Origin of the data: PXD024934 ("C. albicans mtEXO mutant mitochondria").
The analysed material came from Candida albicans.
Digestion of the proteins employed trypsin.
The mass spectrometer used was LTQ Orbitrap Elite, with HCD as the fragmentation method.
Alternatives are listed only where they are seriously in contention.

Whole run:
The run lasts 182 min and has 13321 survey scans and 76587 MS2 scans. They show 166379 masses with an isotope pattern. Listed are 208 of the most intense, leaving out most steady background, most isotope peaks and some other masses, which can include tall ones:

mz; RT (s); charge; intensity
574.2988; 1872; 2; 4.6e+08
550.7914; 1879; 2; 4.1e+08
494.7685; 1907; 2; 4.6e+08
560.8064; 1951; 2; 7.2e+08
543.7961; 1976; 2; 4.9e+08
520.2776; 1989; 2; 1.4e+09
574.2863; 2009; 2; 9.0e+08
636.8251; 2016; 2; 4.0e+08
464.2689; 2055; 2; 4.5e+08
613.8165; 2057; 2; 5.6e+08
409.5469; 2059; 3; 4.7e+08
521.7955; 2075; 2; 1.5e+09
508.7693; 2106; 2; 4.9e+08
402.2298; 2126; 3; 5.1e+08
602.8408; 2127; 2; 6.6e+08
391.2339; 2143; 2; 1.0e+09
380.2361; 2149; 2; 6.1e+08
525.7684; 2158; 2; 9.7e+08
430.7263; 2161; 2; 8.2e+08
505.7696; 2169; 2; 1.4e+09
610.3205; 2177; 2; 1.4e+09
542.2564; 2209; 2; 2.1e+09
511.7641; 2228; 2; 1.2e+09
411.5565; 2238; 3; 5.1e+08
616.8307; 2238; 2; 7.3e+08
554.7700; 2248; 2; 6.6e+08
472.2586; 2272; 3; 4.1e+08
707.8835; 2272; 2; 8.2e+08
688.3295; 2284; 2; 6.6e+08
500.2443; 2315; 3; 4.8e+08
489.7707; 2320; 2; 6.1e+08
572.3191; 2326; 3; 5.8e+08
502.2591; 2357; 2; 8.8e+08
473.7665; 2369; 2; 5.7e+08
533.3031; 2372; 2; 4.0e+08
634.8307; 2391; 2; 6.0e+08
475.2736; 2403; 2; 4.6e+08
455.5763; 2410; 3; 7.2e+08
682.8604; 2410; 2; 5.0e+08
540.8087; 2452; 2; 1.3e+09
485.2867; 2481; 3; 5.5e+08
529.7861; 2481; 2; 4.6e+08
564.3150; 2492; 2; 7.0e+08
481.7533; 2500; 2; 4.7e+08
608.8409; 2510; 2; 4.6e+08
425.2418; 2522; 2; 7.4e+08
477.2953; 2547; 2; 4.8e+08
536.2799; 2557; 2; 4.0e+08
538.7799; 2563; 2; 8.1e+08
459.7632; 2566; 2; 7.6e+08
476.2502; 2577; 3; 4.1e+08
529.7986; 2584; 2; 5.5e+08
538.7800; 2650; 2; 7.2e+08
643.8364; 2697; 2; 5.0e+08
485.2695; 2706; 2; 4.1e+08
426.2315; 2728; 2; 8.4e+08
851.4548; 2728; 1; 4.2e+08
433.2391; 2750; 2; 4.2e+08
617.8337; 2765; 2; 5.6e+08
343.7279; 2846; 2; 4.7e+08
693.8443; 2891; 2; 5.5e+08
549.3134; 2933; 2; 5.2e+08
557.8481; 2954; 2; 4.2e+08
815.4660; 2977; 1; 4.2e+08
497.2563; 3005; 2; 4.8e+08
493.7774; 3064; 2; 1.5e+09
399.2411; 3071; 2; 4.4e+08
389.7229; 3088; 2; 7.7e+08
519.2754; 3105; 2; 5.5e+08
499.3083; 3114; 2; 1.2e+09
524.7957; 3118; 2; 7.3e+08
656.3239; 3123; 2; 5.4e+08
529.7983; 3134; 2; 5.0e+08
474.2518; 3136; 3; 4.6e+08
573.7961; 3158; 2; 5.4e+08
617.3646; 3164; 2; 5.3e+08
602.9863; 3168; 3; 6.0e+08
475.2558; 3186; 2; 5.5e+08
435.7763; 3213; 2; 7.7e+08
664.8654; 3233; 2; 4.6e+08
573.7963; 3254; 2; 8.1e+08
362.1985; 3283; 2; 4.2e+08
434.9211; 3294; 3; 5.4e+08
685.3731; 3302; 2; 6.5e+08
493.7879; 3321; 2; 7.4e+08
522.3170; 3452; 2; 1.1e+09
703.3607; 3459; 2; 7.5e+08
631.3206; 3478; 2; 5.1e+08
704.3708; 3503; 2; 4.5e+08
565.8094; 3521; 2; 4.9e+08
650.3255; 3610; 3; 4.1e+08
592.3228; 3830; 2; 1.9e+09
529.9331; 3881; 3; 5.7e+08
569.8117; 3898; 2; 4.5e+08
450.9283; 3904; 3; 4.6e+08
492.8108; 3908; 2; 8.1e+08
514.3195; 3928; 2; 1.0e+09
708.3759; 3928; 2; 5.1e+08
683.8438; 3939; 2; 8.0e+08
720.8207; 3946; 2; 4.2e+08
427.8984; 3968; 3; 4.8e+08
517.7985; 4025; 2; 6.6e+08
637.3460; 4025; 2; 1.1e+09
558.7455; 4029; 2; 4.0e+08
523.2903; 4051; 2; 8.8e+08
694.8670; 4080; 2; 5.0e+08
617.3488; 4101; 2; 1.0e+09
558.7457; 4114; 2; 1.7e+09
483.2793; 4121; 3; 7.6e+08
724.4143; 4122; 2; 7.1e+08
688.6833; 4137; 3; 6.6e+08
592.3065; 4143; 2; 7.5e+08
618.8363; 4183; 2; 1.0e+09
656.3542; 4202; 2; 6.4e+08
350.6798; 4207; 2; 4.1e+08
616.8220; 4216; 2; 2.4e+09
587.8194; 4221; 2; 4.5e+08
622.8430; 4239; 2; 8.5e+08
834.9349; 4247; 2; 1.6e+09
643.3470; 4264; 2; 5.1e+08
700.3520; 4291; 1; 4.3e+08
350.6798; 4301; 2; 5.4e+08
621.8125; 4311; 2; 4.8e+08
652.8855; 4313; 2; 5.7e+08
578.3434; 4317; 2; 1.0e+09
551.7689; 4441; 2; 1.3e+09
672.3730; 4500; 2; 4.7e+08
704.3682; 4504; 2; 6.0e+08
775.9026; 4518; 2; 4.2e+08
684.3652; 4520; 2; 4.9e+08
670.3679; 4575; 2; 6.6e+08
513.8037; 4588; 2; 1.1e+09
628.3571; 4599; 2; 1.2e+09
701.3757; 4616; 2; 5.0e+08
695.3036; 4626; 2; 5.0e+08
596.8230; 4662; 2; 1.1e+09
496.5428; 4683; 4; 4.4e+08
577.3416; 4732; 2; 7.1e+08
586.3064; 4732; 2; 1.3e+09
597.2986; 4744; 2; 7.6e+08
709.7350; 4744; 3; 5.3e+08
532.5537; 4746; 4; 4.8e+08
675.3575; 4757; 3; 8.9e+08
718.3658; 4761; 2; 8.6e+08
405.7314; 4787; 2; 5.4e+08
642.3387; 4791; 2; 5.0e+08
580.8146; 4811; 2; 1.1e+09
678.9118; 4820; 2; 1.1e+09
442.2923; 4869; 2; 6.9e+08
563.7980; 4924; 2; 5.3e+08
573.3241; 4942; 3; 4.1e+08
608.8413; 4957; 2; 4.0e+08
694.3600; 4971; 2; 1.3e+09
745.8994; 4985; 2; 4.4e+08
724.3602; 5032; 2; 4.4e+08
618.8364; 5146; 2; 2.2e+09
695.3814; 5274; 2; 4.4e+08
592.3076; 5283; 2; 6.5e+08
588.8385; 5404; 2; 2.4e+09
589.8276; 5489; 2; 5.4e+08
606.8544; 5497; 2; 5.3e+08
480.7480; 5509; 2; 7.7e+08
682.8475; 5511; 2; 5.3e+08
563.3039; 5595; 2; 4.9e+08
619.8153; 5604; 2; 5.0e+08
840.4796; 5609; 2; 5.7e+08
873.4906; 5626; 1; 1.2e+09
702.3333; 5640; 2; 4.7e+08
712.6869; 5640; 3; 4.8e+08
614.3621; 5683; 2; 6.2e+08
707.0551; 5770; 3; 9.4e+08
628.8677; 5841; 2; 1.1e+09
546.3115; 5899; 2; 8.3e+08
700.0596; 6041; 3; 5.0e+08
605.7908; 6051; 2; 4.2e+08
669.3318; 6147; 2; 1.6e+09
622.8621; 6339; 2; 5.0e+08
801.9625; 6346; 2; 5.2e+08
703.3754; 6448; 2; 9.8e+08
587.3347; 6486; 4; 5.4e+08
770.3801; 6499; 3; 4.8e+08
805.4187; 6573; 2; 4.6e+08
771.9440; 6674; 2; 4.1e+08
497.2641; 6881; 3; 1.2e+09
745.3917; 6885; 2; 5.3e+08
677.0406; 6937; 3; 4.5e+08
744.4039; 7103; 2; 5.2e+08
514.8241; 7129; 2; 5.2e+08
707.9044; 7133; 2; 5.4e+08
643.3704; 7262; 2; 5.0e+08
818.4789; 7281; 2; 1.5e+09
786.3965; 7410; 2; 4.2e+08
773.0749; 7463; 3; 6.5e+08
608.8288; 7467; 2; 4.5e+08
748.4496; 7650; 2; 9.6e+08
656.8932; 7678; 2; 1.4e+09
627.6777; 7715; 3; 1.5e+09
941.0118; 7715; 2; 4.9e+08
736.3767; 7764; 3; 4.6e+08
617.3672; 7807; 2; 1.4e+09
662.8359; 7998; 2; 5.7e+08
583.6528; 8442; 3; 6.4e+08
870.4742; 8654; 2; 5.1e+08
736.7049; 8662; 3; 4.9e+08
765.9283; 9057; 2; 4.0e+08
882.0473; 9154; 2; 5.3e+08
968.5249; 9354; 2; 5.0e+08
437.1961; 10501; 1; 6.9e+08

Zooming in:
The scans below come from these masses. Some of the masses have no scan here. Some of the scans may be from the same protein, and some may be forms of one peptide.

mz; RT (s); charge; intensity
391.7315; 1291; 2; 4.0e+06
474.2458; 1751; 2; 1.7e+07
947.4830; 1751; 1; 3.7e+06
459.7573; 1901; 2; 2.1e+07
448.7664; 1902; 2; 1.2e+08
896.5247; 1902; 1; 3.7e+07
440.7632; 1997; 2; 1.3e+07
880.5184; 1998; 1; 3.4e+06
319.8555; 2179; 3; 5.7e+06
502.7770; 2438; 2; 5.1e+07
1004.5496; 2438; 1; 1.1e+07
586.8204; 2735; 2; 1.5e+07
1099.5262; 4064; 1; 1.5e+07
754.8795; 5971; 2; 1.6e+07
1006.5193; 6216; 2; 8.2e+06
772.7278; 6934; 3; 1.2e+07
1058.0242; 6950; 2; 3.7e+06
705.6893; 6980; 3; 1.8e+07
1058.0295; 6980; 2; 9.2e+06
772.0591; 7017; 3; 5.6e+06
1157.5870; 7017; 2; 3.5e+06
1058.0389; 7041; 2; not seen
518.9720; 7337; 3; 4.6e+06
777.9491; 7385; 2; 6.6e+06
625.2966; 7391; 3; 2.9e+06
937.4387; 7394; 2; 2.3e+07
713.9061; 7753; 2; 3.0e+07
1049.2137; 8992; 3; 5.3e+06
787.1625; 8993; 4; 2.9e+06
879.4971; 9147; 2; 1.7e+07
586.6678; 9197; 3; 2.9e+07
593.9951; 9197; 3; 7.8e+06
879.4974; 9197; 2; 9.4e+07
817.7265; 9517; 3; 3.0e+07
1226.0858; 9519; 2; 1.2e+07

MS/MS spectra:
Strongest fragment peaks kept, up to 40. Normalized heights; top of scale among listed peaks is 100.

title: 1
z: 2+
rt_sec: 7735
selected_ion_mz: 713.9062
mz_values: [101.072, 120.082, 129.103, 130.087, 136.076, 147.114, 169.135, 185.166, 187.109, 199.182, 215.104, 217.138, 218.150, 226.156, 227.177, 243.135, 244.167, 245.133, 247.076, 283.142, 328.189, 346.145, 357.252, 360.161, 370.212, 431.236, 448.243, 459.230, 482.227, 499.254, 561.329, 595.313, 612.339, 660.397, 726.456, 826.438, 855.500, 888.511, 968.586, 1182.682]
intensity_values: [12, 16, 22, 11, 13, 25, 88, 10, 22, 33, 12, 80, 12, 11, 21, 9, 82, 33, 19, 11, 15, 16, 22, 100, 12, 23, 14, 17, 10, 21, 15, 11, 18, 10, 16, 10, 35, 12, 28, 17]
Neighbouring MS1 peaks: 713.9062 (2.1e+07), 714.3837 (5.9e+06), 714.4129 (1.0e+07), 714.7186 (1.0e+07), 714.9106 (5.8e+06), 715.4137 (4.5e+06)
Ranking:
#1 LMDVIEAANILPK	99%
Protein: NADH:ubiquinone reductase (non-electrogenic) (NDE1, Q5AEC9)
Marked peaks: 147.114 [y1+ +K], 244.167 [y2+ +P], 357.252 [y3+ +L], 726.456 [y7+], 855.500 [y8+ +E], 968.586 [y9+ +I], 1182.682 [y11+ +DV], 245.133 [b2+ +LM], 360.161 [b3+ +D], 459.230 [b4+ +V], 129.103 [y1-H2O+], 130.087 [y1-NH3+], 226.156 [y2-H2O+], 217.138 [a2+], 431.236 [a4+], 187.109 [internal-DV-CO], 215.104 [internal-DV], 243.135 [internal-IE], 247.076 [internal-MD], 328.189 [internal-DVI], 346.145 [internal-MDV], 370.212 [internal-AANI]
Another precursor seems to contribute: LLEDPANSATLQDLVLTEAK (3+, m/z 714.38): 218.150 [y2+], 227.177 [b2+], 448.243 [y4+], 561.329 [y5+], 660.397 [y6+], 888.511 [y8+]

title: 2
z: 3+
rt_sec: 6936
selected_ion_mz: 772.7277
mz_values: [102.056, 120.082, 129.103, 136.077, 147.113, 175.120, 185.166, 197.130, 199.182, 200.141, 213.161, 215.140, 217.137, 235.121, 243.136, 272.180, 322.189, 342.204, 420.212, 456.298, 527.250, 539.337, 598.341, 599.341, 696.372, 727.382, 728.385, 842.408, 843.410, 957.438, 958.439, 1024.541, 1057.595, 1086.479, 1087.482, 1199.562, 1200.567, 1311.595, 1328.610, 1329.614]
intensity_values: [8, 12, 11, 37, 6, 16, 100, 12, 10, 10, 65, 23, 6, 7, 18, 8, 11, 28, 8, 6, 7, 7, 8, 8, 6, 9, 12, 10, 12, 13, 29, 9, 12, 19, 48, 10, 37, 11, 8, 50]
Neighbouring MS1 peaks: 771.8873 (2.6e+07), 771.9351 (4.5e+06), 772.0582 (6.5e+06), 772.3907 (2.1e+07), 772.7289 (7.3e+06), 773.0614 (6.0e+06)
Ranking:
#1 FDHFTDALAYLWRTEKFR	40%
Marked peaks: 175.120 [y1+ +R], 322.189 [y2+ +F], 102.056 [E immonium], 120.082 [F immonium], 136.077 [Y immonium]

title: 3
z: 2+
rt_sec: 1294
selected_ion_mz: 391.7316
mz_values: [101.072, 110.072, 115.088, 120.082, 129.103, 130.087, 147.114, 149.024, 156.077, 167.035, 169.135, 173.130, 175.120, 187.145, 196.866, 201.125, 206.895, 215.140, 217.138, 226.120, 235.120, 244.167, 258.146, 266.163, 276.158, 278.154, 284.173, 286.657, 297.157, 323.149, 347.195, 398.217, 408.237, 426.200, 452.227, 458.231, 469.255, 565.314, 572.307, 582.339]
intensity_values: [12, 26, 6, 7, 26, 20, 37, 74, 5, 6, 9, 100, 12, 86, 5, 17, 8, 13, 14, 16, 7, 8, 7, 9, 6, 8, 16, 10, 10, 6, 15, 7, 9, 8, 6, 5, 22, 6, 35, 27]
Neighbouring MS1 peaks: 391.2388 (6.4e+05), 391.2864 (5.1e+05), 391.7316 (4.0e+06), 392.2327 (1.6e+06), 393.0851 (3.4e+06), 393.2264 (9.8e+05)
Ranking:
#1 SLIANHK	95%
Protein: NADH:ubiquinone reductase (non-electrogenic) (NDE1, Q5AEC9)
Marked peaks: 147.114 [y1+ +K], 284.173 [y2+ +H], 398.217 [y3+ +N], 469.255 [y4+ +A], 582.339 [y5+ +I], 201.125 [b2+ +SL], 129.103 [y1-H2O+], 130.087 [y1-NH3+], 266.163 [y2-H2O+], 452.227 [y4-NH3+], 565.314 [y5-NH3+], 173.130 [a2+], 323.149 [internal-ANH], 110.072 [H immonium]

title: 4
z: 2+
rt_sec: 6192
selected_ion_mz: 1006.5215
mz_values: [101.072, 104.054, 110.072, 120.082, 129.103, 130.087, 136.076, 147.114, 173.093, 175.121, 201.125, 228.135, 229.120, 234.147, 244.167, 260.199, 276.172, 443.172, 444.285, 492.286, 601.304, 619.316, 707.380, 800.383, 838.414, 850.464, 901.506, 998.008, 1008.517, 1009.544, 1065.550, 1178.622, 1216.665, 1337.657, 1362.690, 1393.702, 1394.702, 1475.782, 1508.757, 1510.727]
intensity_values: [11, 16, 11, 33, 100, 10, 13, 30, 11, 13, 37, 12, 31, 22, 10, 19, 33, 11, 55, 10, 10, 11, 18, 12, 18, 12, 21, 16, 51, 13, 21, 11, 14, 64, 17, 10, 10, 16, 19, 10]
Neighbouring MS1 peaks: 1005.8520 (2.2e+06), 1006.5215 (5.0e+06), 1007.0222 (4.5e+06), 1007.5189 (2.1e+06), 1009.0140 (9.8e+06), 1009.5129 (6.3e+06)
Ranking:
#1 EVFKDTNINLMTNTMIK	99%
Protein: NADH:ubiquinone reductase (non-electrogenic) (NDE1, Q5AEC9)
Marked peaks: 147.114 [y1+ +K], 260.199 [y2+ +I], 492.286 [y4+ +TM], 707.380 [y6+ +TN], 838.414 [y7+ +M], 1065.550 [y9+ +NL], 1178.622 [y10+ +I], 1508.757 [y13+ +DTN], 229.120 [b2+ +EV], 619.316 [b5+ +FKD], 129.103 [y1-H2O+], 130.087 [y1-NH3+], 601.304 [b5-H2O+], 201.125 [a2+], 998.008 [p-NH3++], 104.054 [M immonium], 120.082 [F immonium]

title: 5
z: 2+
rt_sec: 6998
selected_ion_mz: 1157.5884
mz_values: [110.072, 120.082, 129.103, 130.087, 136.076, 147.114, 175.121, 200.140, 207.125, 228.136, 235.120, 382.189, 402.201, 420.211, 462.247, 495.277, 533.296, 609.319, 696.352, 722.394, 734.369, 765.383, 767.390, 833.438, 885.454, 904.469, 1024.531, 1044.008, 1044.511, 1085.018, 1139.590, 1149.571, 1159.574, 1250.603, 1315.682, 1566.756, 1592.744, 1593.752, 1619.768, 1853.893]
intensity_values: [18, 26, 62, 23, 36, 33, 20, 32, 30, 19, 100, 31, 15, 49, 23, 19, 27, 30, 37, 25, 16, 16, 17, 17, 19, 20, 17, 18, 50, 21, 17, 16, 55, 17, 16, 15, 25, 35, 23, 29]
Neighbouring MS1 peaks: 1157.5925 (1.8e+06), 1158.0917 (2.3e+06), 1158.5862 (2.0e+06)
Ranking:
#1 NLPHFIYNYQGSLAYIGSEK	99%
Protein: NADH:ubiquinone reductase (non-electrogenic) (NDE1, Q5AEC9)
Marked peaks: 147.114 [y1+ +K], 420.211 [y4+ +GSE], 533.296 [y5+ +I], 696.352 [y6+ +Y], 767.390 [y7+ +A], 1024.531 [y10+ +GSL], 1592.744 [y14+], 1044.008 [y18++], 228.136 [b2+ +NL], 462.247 [b4+ +PH], 609.319 [b5+ +F], 722.394 [b6+ +I], 885.454 [b7+ +Y], 129.103 [y1-H2O+], 130.087 [y1-NH3+], 402.201 [y4-H2O+], 765.383 [b13-H2O++], 200.140 [a2+], 207.125 [internal-PH-CO], 235.120 [internal-PH], 382.189 [internal-PHF], 110.072 [H immonium], 120.082 [F immonium], 136.076 [Y immonium], 1593.752 [y14+ iso1]

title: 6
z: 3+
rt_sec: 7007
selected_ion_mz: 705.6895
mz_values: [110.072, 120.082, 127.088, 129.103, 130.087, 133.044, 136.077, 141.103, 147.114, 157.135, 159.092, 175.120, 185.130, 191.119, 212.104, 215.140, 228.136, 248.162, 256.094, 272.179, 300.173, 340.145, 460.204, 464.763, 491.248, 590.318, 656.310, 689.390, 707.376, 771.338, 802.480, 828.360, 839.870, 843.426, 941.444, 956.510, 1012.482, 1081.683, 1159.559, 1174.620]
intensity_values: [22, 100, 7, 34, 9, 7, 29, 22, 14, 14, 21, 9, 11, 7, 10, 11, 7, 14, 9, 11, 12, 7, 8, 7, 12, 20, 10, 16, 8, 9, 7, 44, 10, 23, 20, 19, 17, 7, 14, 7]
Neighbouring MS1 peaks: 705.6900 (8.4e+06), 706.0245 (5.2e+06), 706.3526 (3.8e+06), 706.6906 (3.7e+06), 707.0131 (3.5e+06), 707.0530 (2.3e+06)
Ranking:
#1 LKVDGTDNIFALGDC[+57.0215]TFTK	99%
Protein: NADH:ubiquinone reductase (non-electrogenic) (NDE1, Q5AEC9)
Marked peaks: 147.114 [y1+ +K], 248.162 [y2+ +T], 656.310 [y5+ +C[+57.0215]TF], 771.338 [y6+ +D], 828.360 [y7+ +G], 941.444 [y8+ +L], 1012.482 [y9+ +A], 1159.559 [y10+ +F], 843.426 [b8+], 956.510 [b9+ +I], 1174.620 [b11+ +FA], 129.103 [y1-H2O+], 130.087 [y1-NH3+], 157.135 [internal-AL-CO], 185.130 [internal-AL], 228.136 [internal-NI], 120.082 [F immonium], 133.044 [C(cam) immonium]

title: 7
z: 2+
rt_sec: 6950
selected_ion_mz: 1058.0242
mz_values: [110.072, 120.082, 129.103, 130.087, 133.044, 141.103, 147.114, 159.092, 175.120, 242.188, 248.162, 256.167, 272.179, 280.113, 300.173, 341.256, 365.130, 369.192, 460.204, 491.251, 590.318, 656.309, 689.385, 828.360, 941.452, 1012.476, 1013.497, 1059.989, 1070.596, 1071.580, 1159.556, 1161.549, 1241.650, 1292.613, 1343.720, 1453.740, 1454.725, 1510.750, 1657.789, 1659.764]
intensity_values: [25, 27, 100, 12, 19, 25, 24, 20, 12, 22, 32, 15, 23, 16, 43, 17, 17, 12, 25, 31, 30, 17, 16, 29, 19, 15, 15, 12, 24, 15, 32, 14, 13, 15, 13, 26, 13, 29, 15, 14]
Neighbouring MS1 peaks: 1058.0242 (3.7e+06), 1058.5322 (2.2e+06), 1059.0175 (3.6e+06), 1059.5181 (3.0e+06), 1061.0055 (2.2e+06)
The same neutral mass as scan 6, at another charge. Recurring here: scan 6's y1+, y2+, y5+, y7+, y8+, y9+ and y10+.
Ranking:
#1 LKVDGTDNIFALGDC[+57.0215]TFTK	90%
Protein: NADH:ubiquinone reductase (non-electrogenic) (NDE1, Q5AEC9)
Marked peaks: 147.114 [y1+ +K], 248.162 [y2+ +T], 656.309 [y5+ +C[+57.0215]TF], 828.360 [y7+ +GD], 941.452 [y8+ +L], 1012.476 [y9+ +A], 1159.556 [y10+ +F], 1659.764 [y15+], 242.188 [b2+ +LK], 341.256 [b3+ +V], 129.103 [y1-H2O+], 130.087 [y1-NH3+], 120.082 [F immonium], 133.044 [C(cam) immonium]
Another precursor seems to contribute: IWC[+57.0215]FGPDGNGPNLVVDQTK (2+, m/z 1059.02): 300.173 [b2+], 460.204 [b3+], 491.251 [y4+], 590.318 [y5+], 689.385 [y6+], 1070.596 [y10+], 1241.650 [y12+], 1453.740 [y14+], 1510.750 [y15+]

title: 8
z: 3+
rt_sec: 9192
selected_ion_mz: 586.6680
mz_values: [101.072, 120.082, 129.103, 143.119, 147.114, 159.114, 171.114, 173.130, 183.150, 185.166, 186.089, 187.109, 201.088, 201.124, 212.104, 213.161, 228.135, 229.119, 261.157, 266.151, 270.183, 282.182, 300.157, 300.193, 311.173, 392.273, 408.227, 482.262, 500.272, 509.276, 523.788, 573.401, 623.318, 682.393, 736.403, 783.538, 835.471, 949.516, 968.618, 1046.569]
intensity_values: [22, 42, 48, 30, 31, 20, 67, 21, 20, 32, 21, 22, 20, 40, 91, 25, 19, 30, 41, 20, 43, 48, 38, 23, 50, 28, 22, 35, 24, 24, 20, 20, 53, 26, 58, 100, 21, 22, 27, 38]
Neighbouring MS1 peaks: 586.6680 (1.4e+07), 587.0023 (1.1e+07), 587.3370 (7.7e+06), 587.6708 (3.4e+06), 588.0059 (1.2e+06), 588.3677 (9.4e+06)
Ranking:
#1 VSLVEALPNVLNTFNK	99%
Protein: NADH:ubiquinone reductase (non-electrogenic) (NDE1, Q5AEC9)
Marked peaks: 147.114 [y1+ +K], 261.157 [y2+ +N], 408.227 [y3+ +F], 509.276 [y4+ +T], 623.318 [y5+ +N], 736.403 [y6+ +L], 835.471 [y7+ +V], 949.516 [y8+ +N], 1046.569 [y9+ +P], 523.788 [y9++], 187.109 [b2+ +VS], 300.193 [b3+ +L], 129.103 [y1-H2O+], 282.182 [b3-H2O+], 159.114 [a2+], 300.157 [internal-VEA], 311.173 [internal-PNV], 120.082 [F immonium]

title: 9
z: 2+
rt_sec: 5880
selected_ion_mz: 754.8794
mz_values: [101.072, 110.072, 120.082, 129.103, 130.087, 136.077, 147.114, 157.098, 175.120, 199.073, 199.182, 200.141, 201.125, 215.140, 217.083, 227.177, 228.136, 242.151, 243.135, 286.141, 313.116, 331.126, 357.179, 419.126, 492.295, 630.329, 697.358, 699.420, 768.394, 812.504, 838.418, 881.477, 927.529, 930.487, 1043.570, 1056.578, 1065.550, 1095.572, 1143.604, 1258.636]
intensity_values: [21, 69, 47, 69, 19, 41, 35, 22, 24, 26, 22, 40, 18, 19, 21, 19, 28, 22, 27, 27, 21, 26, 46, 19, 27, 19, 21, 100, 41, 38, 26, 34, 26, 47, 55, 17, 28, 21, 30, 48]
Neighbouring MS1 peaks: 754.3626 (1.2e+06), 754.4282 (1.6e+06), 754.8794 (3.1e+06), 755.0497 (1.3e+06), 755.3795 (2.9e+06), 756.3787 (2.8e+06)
Relative to scan 4, this peptide measures about 503.28 Da lighter. The peaks in common include that scan's y1+, y7+ and y9+.
Ranking:
#1 DTNINLMTNTMIK	99%
Protein: NADH:ubiquinone reductase (non-electrogenic) (NDE1, Q5AEC9)
Marked peaks: 147.114 [y1+ +K], 838.418 [y7+], 1065.550 [y9+ +NL], 697.358 [y12++ +TNI], 217.083 [b2+ +DT], 331.126 [b3+ +N], 129.103 [y1-H2O+], 130.087 [y1-NH3+], 199.073 [b2-H2O+], 313.116 [b3-H2O+]

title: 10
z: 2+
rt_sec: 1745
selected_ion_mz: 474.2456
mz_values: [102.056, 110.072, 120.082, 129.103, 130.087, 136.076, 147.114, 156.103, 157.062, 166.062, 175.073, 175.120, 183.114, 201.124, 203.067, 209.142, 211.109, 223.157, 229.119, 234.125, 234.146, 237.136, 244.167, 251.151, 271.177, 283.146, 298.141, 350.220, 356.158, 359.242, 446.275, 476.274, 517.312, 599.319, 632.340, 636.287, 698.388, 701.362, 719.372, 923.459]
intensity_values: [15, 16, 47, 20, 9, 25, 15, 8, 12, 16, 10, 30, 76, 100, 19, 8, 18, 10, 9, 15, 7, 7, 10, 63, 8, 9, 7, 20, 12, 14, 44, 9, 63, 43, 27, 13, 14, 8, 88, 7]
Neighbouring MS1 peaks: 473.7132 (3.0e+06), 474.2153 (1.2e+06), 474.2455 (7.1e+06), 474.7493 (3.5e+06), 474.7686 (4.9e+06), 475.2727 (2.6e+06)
Ranking:
#1 EVSDASAIR	99%
Protein: NADH:ubiquinone reductase (non-electrogenic) (NDE1, Q5AEC9)
Marked peaks: 175.120 [y1+ +R], 359.242 [y3+ +AI], 446.275 [y4+ +S], 517.312 [y5+ +A], 632.340 [y6+ +D], 719.372 [y7+ +S], 229.119 [b2+ +EV], 271.177 [y2-NH3+], 701.362 [y7-H2O+], 211.109 [b2-H2O+], 298.141 [b3-H2O+], 102.056 [a1+], 201.124 [a2+], 175.073 [internal-SD-CO], 203.067 [internal-SD]

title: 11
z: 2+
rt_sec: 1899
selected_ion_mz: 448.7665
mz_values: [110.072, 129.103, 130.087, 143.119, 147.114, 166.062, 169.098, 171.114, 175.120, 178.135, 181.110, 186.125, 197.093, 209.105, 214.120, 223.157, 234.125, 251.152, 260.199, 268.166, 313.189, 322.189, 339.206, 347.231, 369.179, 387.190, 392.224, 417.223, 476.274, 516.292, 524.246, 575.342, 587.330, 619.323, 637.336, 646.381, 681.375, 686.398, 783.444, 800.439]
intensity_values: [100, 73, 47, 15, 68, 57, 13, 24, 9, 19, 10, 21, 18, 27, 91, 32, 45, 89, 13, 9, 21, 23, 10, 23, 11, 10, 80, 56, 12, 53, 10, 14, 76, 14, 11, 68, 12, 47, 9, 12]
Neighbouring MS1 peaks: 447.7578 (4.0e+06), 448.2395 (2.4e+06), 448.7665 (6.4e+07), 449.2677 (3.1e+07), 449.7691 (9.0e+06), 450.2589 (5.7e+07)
Ranking:
#1 LHAVESLK	99%
Protein: NADH:ubiquinone reductase (non-electrogenic) (NDE1, Q5AEC9)
Marked peaks: 147.114 [y1+ +K], 260.199 [y2+ +L], 347.231 [y3+ +S], 476.274 [y4+ +E], 575.342 [y5+ +V], 646.381 [y6+ +A], 783.444 [y7+ +H], 392.224 [y7++], 251.152 [b2+ +LH], 322.189 [b3+ +A], 637.336 [b6+ +VES], 129.103 [y1-H2O+], 130.087 [y1-NH3+], 619.323 [b6-H2O+], 223.157 [a2+], 143.119 [internal-AV-CO], 171.114 [internal-AV], 181.110 [internal-HA-CO], 209.105 [internal-HA], 387.190 [internal-AVES], 110.072 [H immonium]

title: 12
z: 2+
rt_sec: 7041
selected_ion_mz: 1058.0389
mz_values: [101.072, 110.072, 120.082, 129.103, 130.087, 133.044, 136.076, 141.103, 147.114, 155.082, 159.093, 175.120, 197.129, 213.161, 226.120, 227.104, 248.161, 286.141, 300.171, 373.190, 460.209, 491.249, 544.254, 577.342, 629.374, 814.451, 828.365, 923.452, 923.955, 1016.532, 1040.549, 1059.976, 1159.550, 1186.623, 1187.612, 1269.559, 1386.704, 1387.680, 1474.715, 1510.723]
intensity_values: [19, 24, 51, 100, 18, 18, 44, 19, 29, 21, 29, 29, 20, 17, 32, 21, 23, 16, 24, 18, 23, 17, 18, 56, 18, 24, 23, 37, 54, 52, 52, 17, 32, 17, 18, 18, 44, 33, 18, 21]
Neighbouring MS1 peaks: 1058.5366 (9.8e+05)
Same neutral mass as scan 6, in a different charge state. Recurring here: that scan's y1+, y2+, y7+ and y10+.
Ranking:
#1 LKVDGTDNIFALGDC[+57.0215]TFTK	60%
Protein: NADH:ubiquinone reductase (non-electrogenic) (NDE1, Q5AEC9), if the peptide is right
Marked peaks: 147.114 [y1+ +K], 248.161 [y2+ +T], 828.365 [y7+], 1159.550 [y10+ +FAL], 129.103 [y1-H2O+], 130.087 [y1-NH3+], 120.082 [F immonium], 133.044 [C(cam) immonium]

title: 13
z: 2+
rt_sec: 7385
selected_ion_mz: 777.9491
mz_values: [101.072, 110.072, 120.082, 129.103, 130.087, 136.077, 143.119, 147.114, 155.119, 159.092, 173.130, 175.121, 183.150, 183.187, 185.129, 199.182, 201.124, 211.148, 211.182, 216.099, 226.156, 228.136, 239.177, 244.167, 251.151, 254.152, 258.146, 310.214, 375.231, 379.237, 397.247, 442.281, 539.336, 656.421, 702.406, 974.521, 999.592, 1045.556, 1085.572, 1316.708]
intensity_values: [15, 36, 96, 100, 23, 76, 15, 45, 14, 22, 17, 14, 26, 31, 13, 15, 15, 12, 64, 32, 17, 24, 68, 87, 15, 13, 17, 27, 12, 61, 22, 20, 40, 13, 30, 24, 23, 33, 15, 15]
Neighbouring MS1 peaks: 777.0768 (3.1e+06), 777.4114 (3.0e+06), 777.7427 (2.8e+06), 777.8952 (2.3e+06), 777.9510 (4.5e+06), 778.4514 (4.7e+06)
Ranking:
#1 KLMDVIEAANILPK	60%
Protein: NADH:ubiquinone reductase (non-electrogenic) (NDE1, Q5AEC9), if the peptide is right
Marked peaks: 147.114 [y1+ +K], 244.167 [y2+ +P], 1085.572 [b10+], 129.103 [y1-H2O+], 130.087 [y1-NH3+], 226.156 [y2-H2O+]

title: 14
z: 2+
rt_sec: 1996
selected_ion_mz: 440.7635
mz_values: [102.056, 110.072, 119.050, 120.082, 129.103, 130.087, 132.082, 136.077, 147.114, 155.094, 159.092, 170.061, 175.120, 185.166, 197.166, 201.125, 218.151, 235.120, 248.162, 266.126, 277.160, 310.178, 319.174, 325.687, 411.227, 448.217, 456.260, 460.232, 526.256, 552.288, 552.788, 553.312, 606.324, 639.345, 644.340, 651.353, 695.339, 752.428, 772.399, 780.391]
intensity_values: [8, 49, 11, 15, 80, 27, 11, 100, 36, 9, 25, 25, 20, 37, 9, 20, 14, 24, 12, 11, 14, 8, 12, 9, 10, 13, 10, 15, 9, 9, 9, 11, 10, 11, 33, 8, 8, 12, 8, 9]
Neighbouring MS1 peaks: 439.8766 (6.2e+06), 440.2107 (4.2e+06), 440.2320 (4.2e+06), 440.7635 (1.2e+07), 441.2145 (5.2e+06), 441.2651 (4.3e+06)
Ranking:
#1 KLIDYTK	98%
Protein: NADH:ubiquinone reductase (non-electrogenic) (NDE1, Q5AEC9)
Marked peaks: 147.114 [y1+ +K], 248.162 [y2+ +T], 411.227 [y3+ +Y], 526.256 [y4+ +D], 639.345 [y5+ +I], 752.428 [y6+ +L], 129.103 [y1-H2O+], 130.087 [y1-NH3+], 136.077 [Y immonium]
Another precursor seems to contribute: LVPPHQPVEGSR (3+, m/z 439.24): 175.120 [y1+], 319.174 [y3+], 448.217 [y4+], 644.340 [y6+], 772.399 [y7+]

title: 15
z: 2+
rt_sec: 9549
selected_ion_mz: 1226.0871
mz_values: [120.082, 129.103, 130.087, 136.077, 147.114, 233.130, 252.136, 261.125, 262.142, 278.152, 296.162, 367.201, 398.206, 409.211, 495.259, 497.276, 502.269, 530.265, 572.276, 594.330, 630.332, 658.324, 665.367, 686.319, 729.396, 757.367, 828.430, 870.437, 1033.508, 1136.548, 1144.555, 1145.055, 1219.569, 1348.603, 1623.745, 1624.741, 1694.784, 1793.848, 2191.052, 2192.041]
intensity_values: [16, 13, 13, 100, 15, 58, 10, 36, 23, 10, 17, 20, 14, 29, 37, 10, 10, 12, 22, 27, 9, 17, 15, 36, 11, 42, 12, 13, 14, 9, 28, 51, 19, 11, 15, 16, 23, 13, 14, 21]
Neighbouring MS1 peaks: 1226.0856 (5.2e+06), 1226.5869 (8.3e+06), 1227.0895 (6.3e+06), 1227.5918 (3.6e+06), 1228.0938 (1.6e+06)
Ranking:
#1 YPPTAQVAFQEGEYLANYFDK	99%
Protein: NADH:ubiquinone reductase (non-electrogenic) (NDE1, Q5AEC9)
Marked peaks: 147.114 [y1+ +K], 262.142 [y2+ +D], 409.211 [y3+ +F], 572.276 [y4+ +Y], 686.319 [y5+ +N], 870.437 [y7+ +LA], 1033.508 [y8+ +Y], 1219.569 [y10+ +GE], 1348.603 [y11+ +E], 1623.745 [y13+ +FQ], 1793.848 [y15+ +VA], 2191.052 [y19+], 1144.555 [y20++ +P], 261.125 [b2+ +YP], 530.265 [b5+ +PTA], 658.324 [b6+ +Q], 828.430 [b8+ +VA], 129.103 [y1-H2O+], 130.087 [y1-NH3+], 233.130 [a2+], 502.269 [a5+], 630.332 [a6+], 278.152 [internal-PPT-H2O], 296.162 [internal-PPT], 367.201 [internal-PPTA], 398.206 [internal-PTAQ], 495.259 [internal-PPTAQ], 497.276 [internal-PTAQV], 594.330 [internal-PPTAQV], 120.082 [F immonium], 136.077 [Y immonium], 1145.055 [y20++ iso1], 1624.741 [y13+ iso1], 2192.041 [y19+ iso1]

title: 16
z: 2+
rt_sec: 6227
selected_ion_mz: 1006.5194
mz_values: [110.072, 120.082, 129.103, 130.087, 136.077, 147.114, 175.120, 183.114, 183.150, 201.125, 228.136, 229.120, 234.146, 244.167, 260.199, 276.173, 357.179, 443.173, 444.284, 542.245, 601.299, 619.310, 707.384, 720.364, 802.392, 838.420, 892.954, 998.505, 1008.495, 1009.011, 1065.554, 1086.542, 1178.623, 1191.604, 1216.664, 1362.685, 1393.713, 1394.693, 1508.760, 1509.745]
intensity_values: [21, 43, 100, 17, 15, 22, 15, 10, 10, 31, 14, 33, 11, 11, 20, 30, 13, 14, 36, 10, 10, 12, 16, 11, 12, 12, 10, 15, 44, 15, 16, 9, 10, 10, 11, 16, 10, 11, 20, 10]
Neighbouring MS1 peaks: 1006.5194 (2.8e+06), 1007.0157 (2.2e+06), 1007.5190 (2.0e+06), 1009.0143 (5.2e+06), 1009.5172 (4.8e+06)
The same precursor as scan 4. Shared peaks include that scan's b5+, y1+, y2+, y6+, y7+, y9+, y10+ and y13+.
Ranking:
#1 EVFKDTNINLMTNTMIK	99%
Protein: NADH:ubiquinone reductase (non-electrogenic) (NDE1, Q5AEC9)
Marked peaks: 147.114 [y1+ +K], 260.199 [y2+ +I], 707.384 [y6+], 838.420 [y7+ +M], 1065.554 [y9+ +NL], 1178.623 [y10+ +I], 1393.713 [y12+ +TN], 1508.760 [y13+ +D], 229.120 [b2+ +EV], 619.310 [b5+ +FKD], 720.364 [b6+ +T], 129.103 [y1-H2O+], 130.087 [y1-NH3+], 601.299 [b5-H2O+], 802.392 [b14-H2O++], 201.125 [a2+], 120.082 [F immonium]

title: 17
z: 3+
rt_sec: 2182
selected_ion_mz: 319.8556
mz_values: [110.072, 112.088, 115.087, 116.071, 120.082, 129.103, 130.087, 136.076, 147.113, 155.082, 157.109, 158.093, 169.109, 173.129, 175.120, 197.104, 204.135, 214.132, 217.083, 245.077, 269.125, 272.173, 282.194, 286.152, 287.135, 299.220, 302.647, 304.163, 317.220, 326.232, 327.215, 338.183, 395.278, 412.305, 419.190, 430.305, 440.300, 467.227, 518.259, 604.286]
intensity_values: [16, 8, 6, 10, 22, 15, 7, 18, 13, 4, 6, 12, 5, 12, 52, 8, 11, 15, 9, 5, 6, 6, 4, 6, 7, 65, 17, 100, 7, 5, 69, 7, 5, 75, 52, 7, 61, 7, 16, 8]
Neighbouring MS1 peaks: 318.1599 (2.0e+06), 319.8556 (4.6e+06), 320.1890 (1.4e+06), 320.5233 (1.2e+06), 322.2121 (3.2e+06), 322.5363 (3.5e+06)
Ranking:
#1 RGLLVDER	99%
Protein: NADH:ubiquinone reductase (non-electrogenic) (NDE1, Q5AEC9)
Marked peaks: 175.120 [y1+ +R], 304.163 [y2+ +E], 419.190 [y3+ +D], 518.259 [y4+ +V], 214.132 [b2+ +RG], 327.215 [b3+ +L], 440.300 [b4+ +L], 157.109 [y1-H2O+], 158.093 [y1-NH3+], 286.152 [y2-H2O+], 287.135 [y2-NH3+], 197.104 [b2-NH3+], 299.220 [a3+], 412.305 [a4+], 217.083 [internal-DE-CO], 245.077 [internal-DE], 112.088 [R-NH3 immonium]

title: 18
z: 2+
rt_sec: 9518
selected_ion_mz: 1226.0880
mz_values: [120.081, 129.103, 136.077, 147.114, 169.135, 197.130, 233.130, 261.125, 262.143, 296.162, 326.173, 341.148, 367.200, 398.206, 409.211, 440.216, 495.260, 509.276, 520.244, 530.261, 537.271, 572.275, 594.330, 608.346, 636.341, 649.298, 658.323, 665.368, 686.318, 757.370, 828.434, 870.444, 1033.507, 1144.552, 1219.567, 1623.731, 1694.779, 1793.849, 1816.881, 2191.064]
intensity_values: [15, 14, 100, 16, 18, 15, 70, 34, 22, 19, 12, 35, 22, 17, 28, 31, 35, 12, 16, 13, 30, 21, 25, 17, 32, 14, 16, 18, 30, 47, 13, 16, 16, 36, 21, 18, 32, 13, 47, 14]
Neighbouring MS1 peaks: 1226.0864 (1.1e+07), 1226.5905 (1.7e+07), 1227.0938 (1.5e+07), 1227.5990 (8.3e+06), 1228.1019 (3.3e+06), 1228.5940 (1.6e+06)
The same precursor as scan 15. Shared peaks include that scan's y5+, y7+, y8+, y10+, y13+, y15+, y19+ and y20++.
Ranking:
#1 YPPTAQVAFQEGEYLANYFDK	99%
Protein: NADH:ubiquinone reductase (non-electrogenic) (NDE1, Q5AEC9)
Marked peaks: 147.114 [y1+ +K], 262.143 [y2+ +D], 409.211 [y3+ +F], 572.275 [y4+ +Y], 686.318 [y5+ +N], 870.444 [y7+ +LA], 1033.507 [y8+ +Y], 1219.567 [y10+ +GE], 1623.731 [y13+ +FQE], 1694.779 [y14+ +A], 1793.849 [y15+ +V], 2191.064 [y19+], 1144.552 [y20++ +P], 261.125 [b2+ +YP], 530.261 [b5+ +PTA], 658.323 [b6+ +Q], 828.434 [b8+ +VA], 129.103 [y1-H2O+], 233.130 [a2+], 296.162 [internal-PPT], 367.200 [internal-PPTA], 398.206 [internal-PTAQ], 495.260 [internal-PPTAQ], 594.330 [internal-PPTAQV], 120.081 [F immonium], 136.077 [Y immonium]

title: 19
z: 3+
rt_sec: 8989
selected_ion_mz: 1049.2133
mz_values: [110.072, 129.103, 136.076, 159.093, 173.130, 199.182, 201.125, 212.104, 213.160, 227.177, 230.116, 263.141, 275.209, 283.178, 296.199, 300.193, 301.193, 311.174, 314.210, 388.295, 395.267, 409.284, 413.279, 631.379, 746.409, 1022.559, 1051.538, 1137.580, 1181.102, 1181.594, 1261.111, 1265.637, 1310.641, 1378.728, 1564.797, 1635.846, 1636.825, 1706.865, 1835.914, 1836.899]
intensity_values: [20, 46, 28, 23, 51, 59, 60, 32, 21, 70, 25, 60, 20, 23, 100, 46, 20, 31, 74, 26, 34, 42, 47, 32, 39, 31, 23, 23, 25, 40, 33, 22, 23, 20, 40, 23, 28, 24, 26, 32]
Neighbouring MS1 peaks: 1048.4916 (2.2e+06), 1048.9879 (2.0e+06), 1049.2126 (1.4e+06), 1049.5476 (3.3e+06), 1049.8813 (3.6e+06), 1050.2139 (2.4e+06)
Ranking:
#1 LLSIVVC[+57.0215]GGGPTGVEAAGEIQDYIDQDLKK	98%
Protein: NADH:ubiquinone reductase (non-electrogenic) (NDE1, Q5AEC9)
Marked peaks: 275.209 [y2+ +KK], 388.295 [y3+ +L], 631.379 [y5+ +QD], 746.409 [y6+ +D], 1022.559 [y8+ +YI], 1137.580 [y9+ +D], 1265.637 [y10+ +Q], 1378.728 [y11+ +I], 1564.797 [y13+ +GE], 1635.846 [y14+ +A], 1706.865 [y15+ +A], 1835.914 [y16+ +E], 1181.102 [y23++], 1261.111 [y24++ +C[+57.0215]], 1310.641 [y25++ +V], 227.177 [b2+ +LL], 314.210 [b3+ +S], 129.103 [y1-H2O+], 296.199 [b3-H2O+], 409.284 [b4-H2O+], 199.182 [a2+], 173.130 [internal-LS-CO], 201.125 [internal-LS], 212.104 [internal-GGP], 213.160 [internal-IV], 300.193 [internal-SIV], 413.279 [internal-LSIV], 136.076 [Y immonium], 1181.594 [y23++ iso1]

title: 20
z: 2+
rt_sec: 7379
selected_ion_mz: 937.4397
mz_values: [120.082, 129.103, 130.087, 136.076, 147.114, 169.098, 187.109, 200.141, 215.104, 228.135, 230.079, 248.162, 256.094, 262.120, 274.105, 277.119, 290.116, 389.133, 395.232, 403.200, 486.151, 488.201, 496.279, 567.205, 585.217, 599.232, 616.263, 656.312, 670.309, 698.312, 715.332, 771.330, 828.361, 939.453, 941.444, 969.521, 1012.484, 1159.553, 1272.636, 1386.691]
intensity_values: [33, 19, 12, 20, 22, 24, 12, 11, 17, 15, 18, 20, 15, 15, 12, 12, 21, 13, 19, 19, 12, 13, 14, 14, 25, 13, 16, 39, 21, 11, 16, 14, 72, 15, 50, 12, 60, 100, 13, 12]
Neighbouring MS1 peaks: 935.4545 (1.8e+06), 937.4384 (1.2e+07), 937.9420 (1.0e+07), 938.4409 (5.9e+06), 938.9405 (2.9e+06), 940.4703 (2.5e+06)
Relative to scan 7, the neutral mass is about 241.17 Da lighter. Shared peaks include scan 7's y1+, y2+, y5+, y7+, y8+, y9+ and y10+.
Ranking:
#1 VDGTDNIFALGDC[+57.0215]TFTK	99%
Protein: NADH:ubiquinone reductase (non-electrogenic) (NDE1, Q5AEC9)
Marked peaks: 147.114 [y1+ +K], 248.162 [y2+ +T], 395.232 [y3+ +F], 496.279 [y4+ +T], 656.312 [y5+ +C[+57.0215]], 828.361 [y7+ +GD], 941.444 [y8+ +L], 1012.484 [y9+ +A], 1159.553 [y10+ +F], 1272.636 [y11+ +I], 1386.691 [y12+ +N], 215.104 [b2+ +VD], 488.201 [b5+ +GTD], 715.332 [b7+ +NI], 129.103 [y1-H2O+], 130.087 [y1-NH3+], 585.217 [b6-NH3+], 187.109 [a2+], 200.141 [internal-NI-CO], 228.135 [internal-NI], 230.079 [internal-DN], 256.094 [internal-DGT-H2O], 274.105 [internal-DGT], 389.133 [internal-DGTD], 120.082 [F immonium]

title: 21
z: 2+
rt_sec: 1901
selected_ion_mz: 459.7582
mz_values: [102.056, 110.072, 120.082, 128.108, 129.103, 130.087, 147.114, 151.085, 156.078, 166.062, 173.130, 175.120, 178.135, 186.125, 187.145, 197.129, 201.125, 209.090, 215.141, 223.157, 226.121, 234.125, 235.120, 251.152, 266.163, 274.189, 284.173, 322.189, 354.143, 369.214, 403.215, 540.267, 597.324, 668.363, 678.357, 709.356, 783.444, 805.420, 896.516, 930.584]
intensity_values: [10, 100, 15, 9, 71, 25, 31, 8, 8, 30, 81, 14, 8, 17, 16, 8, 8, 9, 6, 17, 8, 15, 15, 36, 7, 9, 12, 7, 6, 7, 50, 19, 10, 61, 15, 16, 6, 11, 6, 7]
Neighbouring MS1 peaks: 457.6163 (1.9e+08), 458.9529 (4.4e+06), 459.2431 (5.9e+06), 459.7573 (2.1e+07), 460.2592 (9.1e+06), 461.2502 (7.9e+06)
Against scan 11, the neutral mass is about 21.98 Da heavier. Shared peaks include that scan's b2+, b3+ and y1+. Moved by the same mass, divided by the ion's charge: scan 11's y5+ to 597.324, y6+ to 668.363, y7+ to 805.420, y7++ to 403.215.
Ranking:
#1 LHAVESLK with a sodium ion in place of a proton (+21.982 Da); the site is not settled	90%
Protein: NADH:ubiquinone reductase (non-electrogenic) (NDE1, Q5AEC9)
Marked peaks: 147.114 [y1+ +K], 597.324 [y5+], 668.363 [y6+ +A], 805.420 [y7+ +H], 403.215 [y7++], 251.152 [b2+ +LH], 322.189 [b3+ +A], 129.103 [y1-H2O+], 130.087 [y1-NH3+], 223.157 [a2+], 173.130 [internal-SL-CO], 201.125 [internal-SL], 110.072 [H immonium]

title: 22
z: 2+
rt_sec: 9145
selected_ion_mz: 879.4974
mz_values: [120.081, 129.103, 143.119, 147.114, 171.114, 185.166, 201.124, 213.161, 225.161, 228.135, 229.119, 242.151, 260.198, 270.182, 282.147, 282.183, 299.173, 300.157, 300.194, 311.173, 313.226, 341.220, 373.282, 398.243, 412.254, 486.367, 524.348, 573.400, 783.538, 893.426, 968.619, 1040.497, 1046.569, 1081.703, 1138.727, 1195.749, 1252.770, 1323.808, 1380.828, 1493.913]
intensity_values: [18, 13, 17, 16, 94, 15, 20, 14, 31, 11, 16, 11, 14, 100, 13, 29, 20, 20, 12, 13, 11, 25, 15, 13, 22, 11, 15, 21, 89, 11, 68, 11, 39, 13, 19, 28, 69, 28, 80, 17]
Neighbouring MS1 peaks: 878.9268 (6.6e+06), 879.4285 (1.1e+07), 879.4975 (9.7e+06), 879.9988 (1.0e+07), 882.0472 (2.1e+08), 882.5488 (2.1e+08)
Same neutral mass as scan 8, in a different charge state. Recurring here: scan 8's b3+, y1+ and y9+.
Ranking:
#1 VSLVEALPNVLNTFNK	60%
Protein: NADH:ubiquinone reductase (non-electrogenic) (NDE1, Q5AEC9), if the peptide is right
Marked peaks: 147.114 [y1+ +K], 1046.569 [y9+], 300.194 [b3+ +VSL], 129.103 [y1-H2O+], 282.183 [b3-H2O+], 120.081 [F immonium]

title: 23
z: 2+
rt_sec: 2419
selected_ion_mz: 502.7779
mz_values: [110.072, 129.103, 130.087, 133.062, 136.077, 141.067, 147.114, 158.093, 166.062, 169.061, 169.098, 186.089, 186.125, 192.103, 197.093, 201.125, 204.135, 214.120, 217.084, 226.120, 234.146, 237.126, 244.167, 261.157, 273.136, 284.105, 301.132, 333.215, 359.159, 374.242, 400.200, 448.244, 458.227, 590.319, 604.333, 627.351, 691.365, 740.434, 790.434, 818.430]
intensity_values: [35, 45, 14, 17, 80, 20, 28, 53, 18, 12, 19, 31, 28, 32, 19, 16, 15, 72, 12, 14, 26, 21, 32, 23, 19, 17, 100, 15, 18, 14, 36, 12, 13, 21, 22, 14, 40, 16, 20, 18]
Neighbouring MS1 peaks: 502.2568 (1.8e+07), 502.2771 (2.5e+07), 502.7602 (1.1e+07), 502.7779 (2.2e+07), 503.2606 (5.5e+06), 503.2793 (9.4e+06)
Ranking:
#1 VNVSGVDVSK isolated at M+1	90%
#2 YTIANPTPK	5%
More than one sequence is compatible with the scan.
Protein: 60S ribosomal protein L6 (RPL6B, A0A8H6C0P1)
Marked peaks (top candidate): 147.114 [y1+ +K], 234.146 [y2+ +S], 333.215 [y3+ +V], 448.244 [y4+ +D], 604.333 [y6+ +GV], 691.365 [y7+ +S], 790.434 [y8+ +V], 214.120 [b2+ +VN], 129.103 [y1-H2O+], 130.087 [y1-NH3+], 197.093 [b2-NH3+], 186.125 [a2+], 359.159 [internal-SGVD]

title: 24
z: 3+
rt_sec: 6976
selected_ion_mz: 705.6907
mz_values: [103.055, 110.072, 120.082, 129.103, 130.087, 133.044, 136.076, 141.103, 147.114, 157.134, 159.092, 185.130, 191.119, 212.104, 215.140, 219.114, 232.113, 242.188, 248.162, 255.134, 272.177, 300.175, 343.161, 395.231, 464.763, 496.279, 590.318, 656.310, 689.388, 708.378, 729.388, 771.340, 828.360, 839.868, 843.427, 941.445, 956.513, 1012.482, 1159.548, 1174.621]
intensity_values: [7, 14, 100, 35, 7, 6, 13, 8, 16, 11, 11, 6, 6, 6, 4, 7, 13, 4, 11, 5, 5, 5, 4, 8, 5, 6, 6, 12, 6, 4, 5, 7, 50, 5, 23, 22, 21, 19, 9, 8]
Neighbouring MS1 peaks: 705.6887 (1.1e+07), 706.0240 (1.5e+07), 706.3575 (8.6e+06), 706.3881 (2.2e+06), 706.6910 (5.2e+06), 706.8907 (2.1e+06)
The same precursor as scan 6. Recurring here: scan 6's y1+, y2+, y5+, y6+, y7+, y8+, y9+ and y10+.
Ranking:
#1 LKVDGTDNIFALGDC[+57.0215]TFTK	99%
Protein: NADH:ubiquinone reductase (non-electrogenic) (NDE1, Q5AEC9)
Marked peaks: 147.114 [y1+ +K], 248.162 [y2+ +T], 395.231 [y3+ +F], 496.279 [y4+ +T], 656.310 [y5+ +C[+57.0215]], 771.340 [y6+ +D], 828.360 [y7+ +G], 941.445 [y8+ +L], 1012.482 [y9+ +A], 1159.548 [y10+ +F], 242.188 [b2+ +LK], 729.388 [b7+], 843.427 [b8+ +N], 956.513 [b9+ +I], 1174.621 [b11+ +FA], 129.103 [y1-H2O+], 130.087 [y1-NH3+], 157.134 [internal-AL-CO], 185.130 [internal-AL], 191.119 [internal-FA-CO], 219.114 [internal-FA], 343.161 [internal-DNI], 120.082 [F immonium], 133.044 [C(cam) immonium]

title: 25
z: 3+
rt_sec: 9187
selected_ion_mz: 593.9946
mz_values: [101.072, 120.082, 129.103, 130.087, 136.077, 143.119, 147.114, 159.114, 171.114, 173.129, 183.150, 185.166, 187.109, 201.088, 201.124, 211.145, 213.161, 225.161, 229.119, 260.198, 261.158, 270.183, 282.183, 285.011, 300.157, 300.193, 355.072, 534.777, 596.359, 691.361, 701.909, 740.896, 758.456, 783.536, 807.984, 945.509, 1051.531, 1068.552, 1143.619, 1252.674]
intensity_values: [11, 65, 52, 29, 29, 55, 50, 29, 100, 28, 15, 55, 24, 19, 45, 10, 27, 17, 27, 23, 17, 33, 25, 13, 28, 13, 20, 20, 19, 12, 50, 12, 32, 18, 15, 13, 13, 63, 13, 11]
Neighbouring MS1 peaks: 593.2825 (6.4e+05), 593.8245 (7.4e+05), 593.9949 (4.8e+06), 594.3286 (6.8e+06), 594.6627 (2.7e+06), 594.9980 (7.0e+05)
Ranking: unknown

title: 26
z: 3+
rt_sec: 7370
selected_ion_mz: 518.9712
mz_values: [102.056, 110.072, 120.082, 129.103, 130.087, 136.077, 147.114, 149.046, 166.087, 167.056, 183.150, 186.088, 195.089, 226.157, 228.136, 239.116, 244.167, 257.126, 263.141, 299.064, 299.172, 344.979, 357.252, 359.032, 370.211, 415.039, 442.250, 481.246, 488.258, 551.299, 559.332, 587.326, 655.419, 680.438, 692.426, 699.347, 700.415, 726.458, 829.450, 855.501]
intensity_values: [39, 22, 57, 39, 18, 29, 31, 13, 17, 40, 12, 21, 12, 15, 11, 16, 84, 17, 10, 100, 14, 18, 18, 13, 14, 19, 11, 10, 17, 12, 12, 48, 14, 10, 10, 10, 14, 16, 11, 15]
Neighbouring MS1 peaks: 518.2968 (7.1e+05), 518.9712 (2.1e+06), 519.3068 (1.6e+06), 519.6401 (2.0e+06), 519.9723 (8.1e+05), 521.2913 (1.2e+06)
Against scan 1, the neutral mass is about 128.09 Da heavier. The peaks in common include that scan's y1+, y2+, y3+, y7+ and y8+. Shifted by that mass: scan 1's b3+ to 488.258 (b4+ here), b4+ to 587.326 (b5+ here).
Ranking:
#1 KLMDVIEAANILPK	99%
Protein: NADH:ubiquinone reductase (non-electrogenic) (NDE1, Q5AEC9)
Marked peaks: 147.114 [y1+ +K], 244.167 [y2+ +P], 357.252 [y3+ +L], 655.419 [y6+ +ANI], 726.458 [y7+ +A], 855.501 [y8+ +E], 488.258 [b4+], 587.326 [b5+ +V], 700.415 [b6+ +I], 829.450 [b7+ +E], 129.103 [y1-H2O+], 130.087 [y1-NH3+], 226.157 [y2-H2O+], 559.332 [a5+], 257.126 [internal-AAN], 299.172 [internal-ANI], 370.211 [internal-AANI], 102.056 [E immonium]

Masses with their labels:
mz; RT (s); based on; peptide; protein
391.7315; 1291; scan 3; SLIANHK; NDE1
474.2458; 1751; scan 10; EVSDASAIR; NDE1
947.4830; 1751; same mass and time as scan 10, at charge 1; EVSDASAIR; NDE1
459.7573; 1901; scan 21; LHAVESLK with a sodium ion in place of a proton (+21.982 Da) (unlocalised); NDE1
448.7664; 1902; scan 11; LHAVESLK; NDE1
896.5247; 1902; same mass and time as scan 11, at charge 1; LHAVESLK; NDE1
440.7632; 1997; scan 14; KLIDYTK; NDE1
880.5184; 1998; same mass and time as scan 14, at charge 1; KLIDYTK; NDE1
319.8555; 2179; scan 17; RGLLVDER; NDE1
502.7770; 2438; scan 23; VNVSGVDVSK isolated at M+1; RPL6B
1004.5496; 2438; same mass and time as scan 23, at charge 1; VNVSGVDVSK isolated at M+1; RPL6B
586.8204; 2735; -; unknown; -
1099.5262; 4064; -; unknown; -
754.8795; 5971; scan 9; DTNINLMTNTMIK; NDE1
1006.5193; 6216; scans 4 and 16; EVFKDTNINLMTNTMIK; NDE1
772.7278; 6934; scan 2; FDHFTDALAYLWRTEKFR (only a guess); -
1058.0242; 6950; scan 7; LKVDGTDNIFALGDC[+57.0215]TFTK; NDE1
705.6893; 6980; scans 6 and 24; LKVDGTDNIFALGDC[+57.0215]TFTK; NDE1
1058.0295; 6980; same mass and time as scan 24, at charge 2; LKVDGTDNIFALGDC[+57.0215]TFTK; NDE1
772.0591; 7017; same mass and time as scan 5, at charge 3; NLPHFIYNYQGSLAYIGSEK; NDE1
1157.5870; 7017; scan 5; NLPHFIYNYQGSLAYIGSEK; NDE1
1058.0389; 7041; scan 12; LKVDGTDNIFALGDC[+57.0215]TFTK (uncertain); NDE1, if the peptide is right
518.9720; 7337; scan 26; KLMDVIEAANILPK; NDE1
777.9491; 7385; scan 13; KLMDVIEAANILPK (uncertain); NDE1, if the peptide is right
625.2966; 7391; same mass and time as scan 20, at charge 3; VDGTDNIFALGDC[+57.0215]TFTK; NDE1
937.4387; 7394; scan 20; VDGTDNIFALGDC[+57.0215]TFTK; NDE1
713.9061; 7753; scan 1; LMDVIEAANILPK; NDE1
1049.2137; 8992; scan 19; LLSIVVC[+57.0215]GGGPTGVEAAGEIQDYIDQDLKK; NDE1
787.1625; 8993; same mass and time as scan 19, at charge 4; LLSIVVC[+57.0215]GGGPTGVEAAGEIQDYIDQDLKK; NDE1
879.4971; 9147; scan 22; VSLVEALPNVLNTFNK (uncertain); NDE1, if the peptide is right
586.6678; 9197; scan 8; VSLVEALPNVLNTFNK; NDE1
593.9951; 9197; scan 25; unknown; -
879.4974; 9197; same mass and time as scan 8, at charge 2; VSLVEALPNVLNTFNK; NDE1
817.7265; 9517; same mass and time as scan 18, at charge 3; YPPTAQVAFQEGEYLANYFDK; NDE1
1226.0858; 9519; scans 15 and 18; YPPTAQVAFQEGEYLANYFDK; NDE1

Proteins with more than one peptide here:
- Scans 1, 3, 4, 5, 6, 7, 8, 9, 10, 11, 14, 15, 16, 17, 18, 19, 20, 21, 24 and 26: 15 peptides of NADH:ubiquinone reductase (non-electrogenic) (NDE1, Q5AEC9). These scans cover residues 252-260, 262-275, 283-312, 323-362, 368-374, 417-472 and 497-516 of its 574 residues. Scans 12, 13 and 22 may belong here too.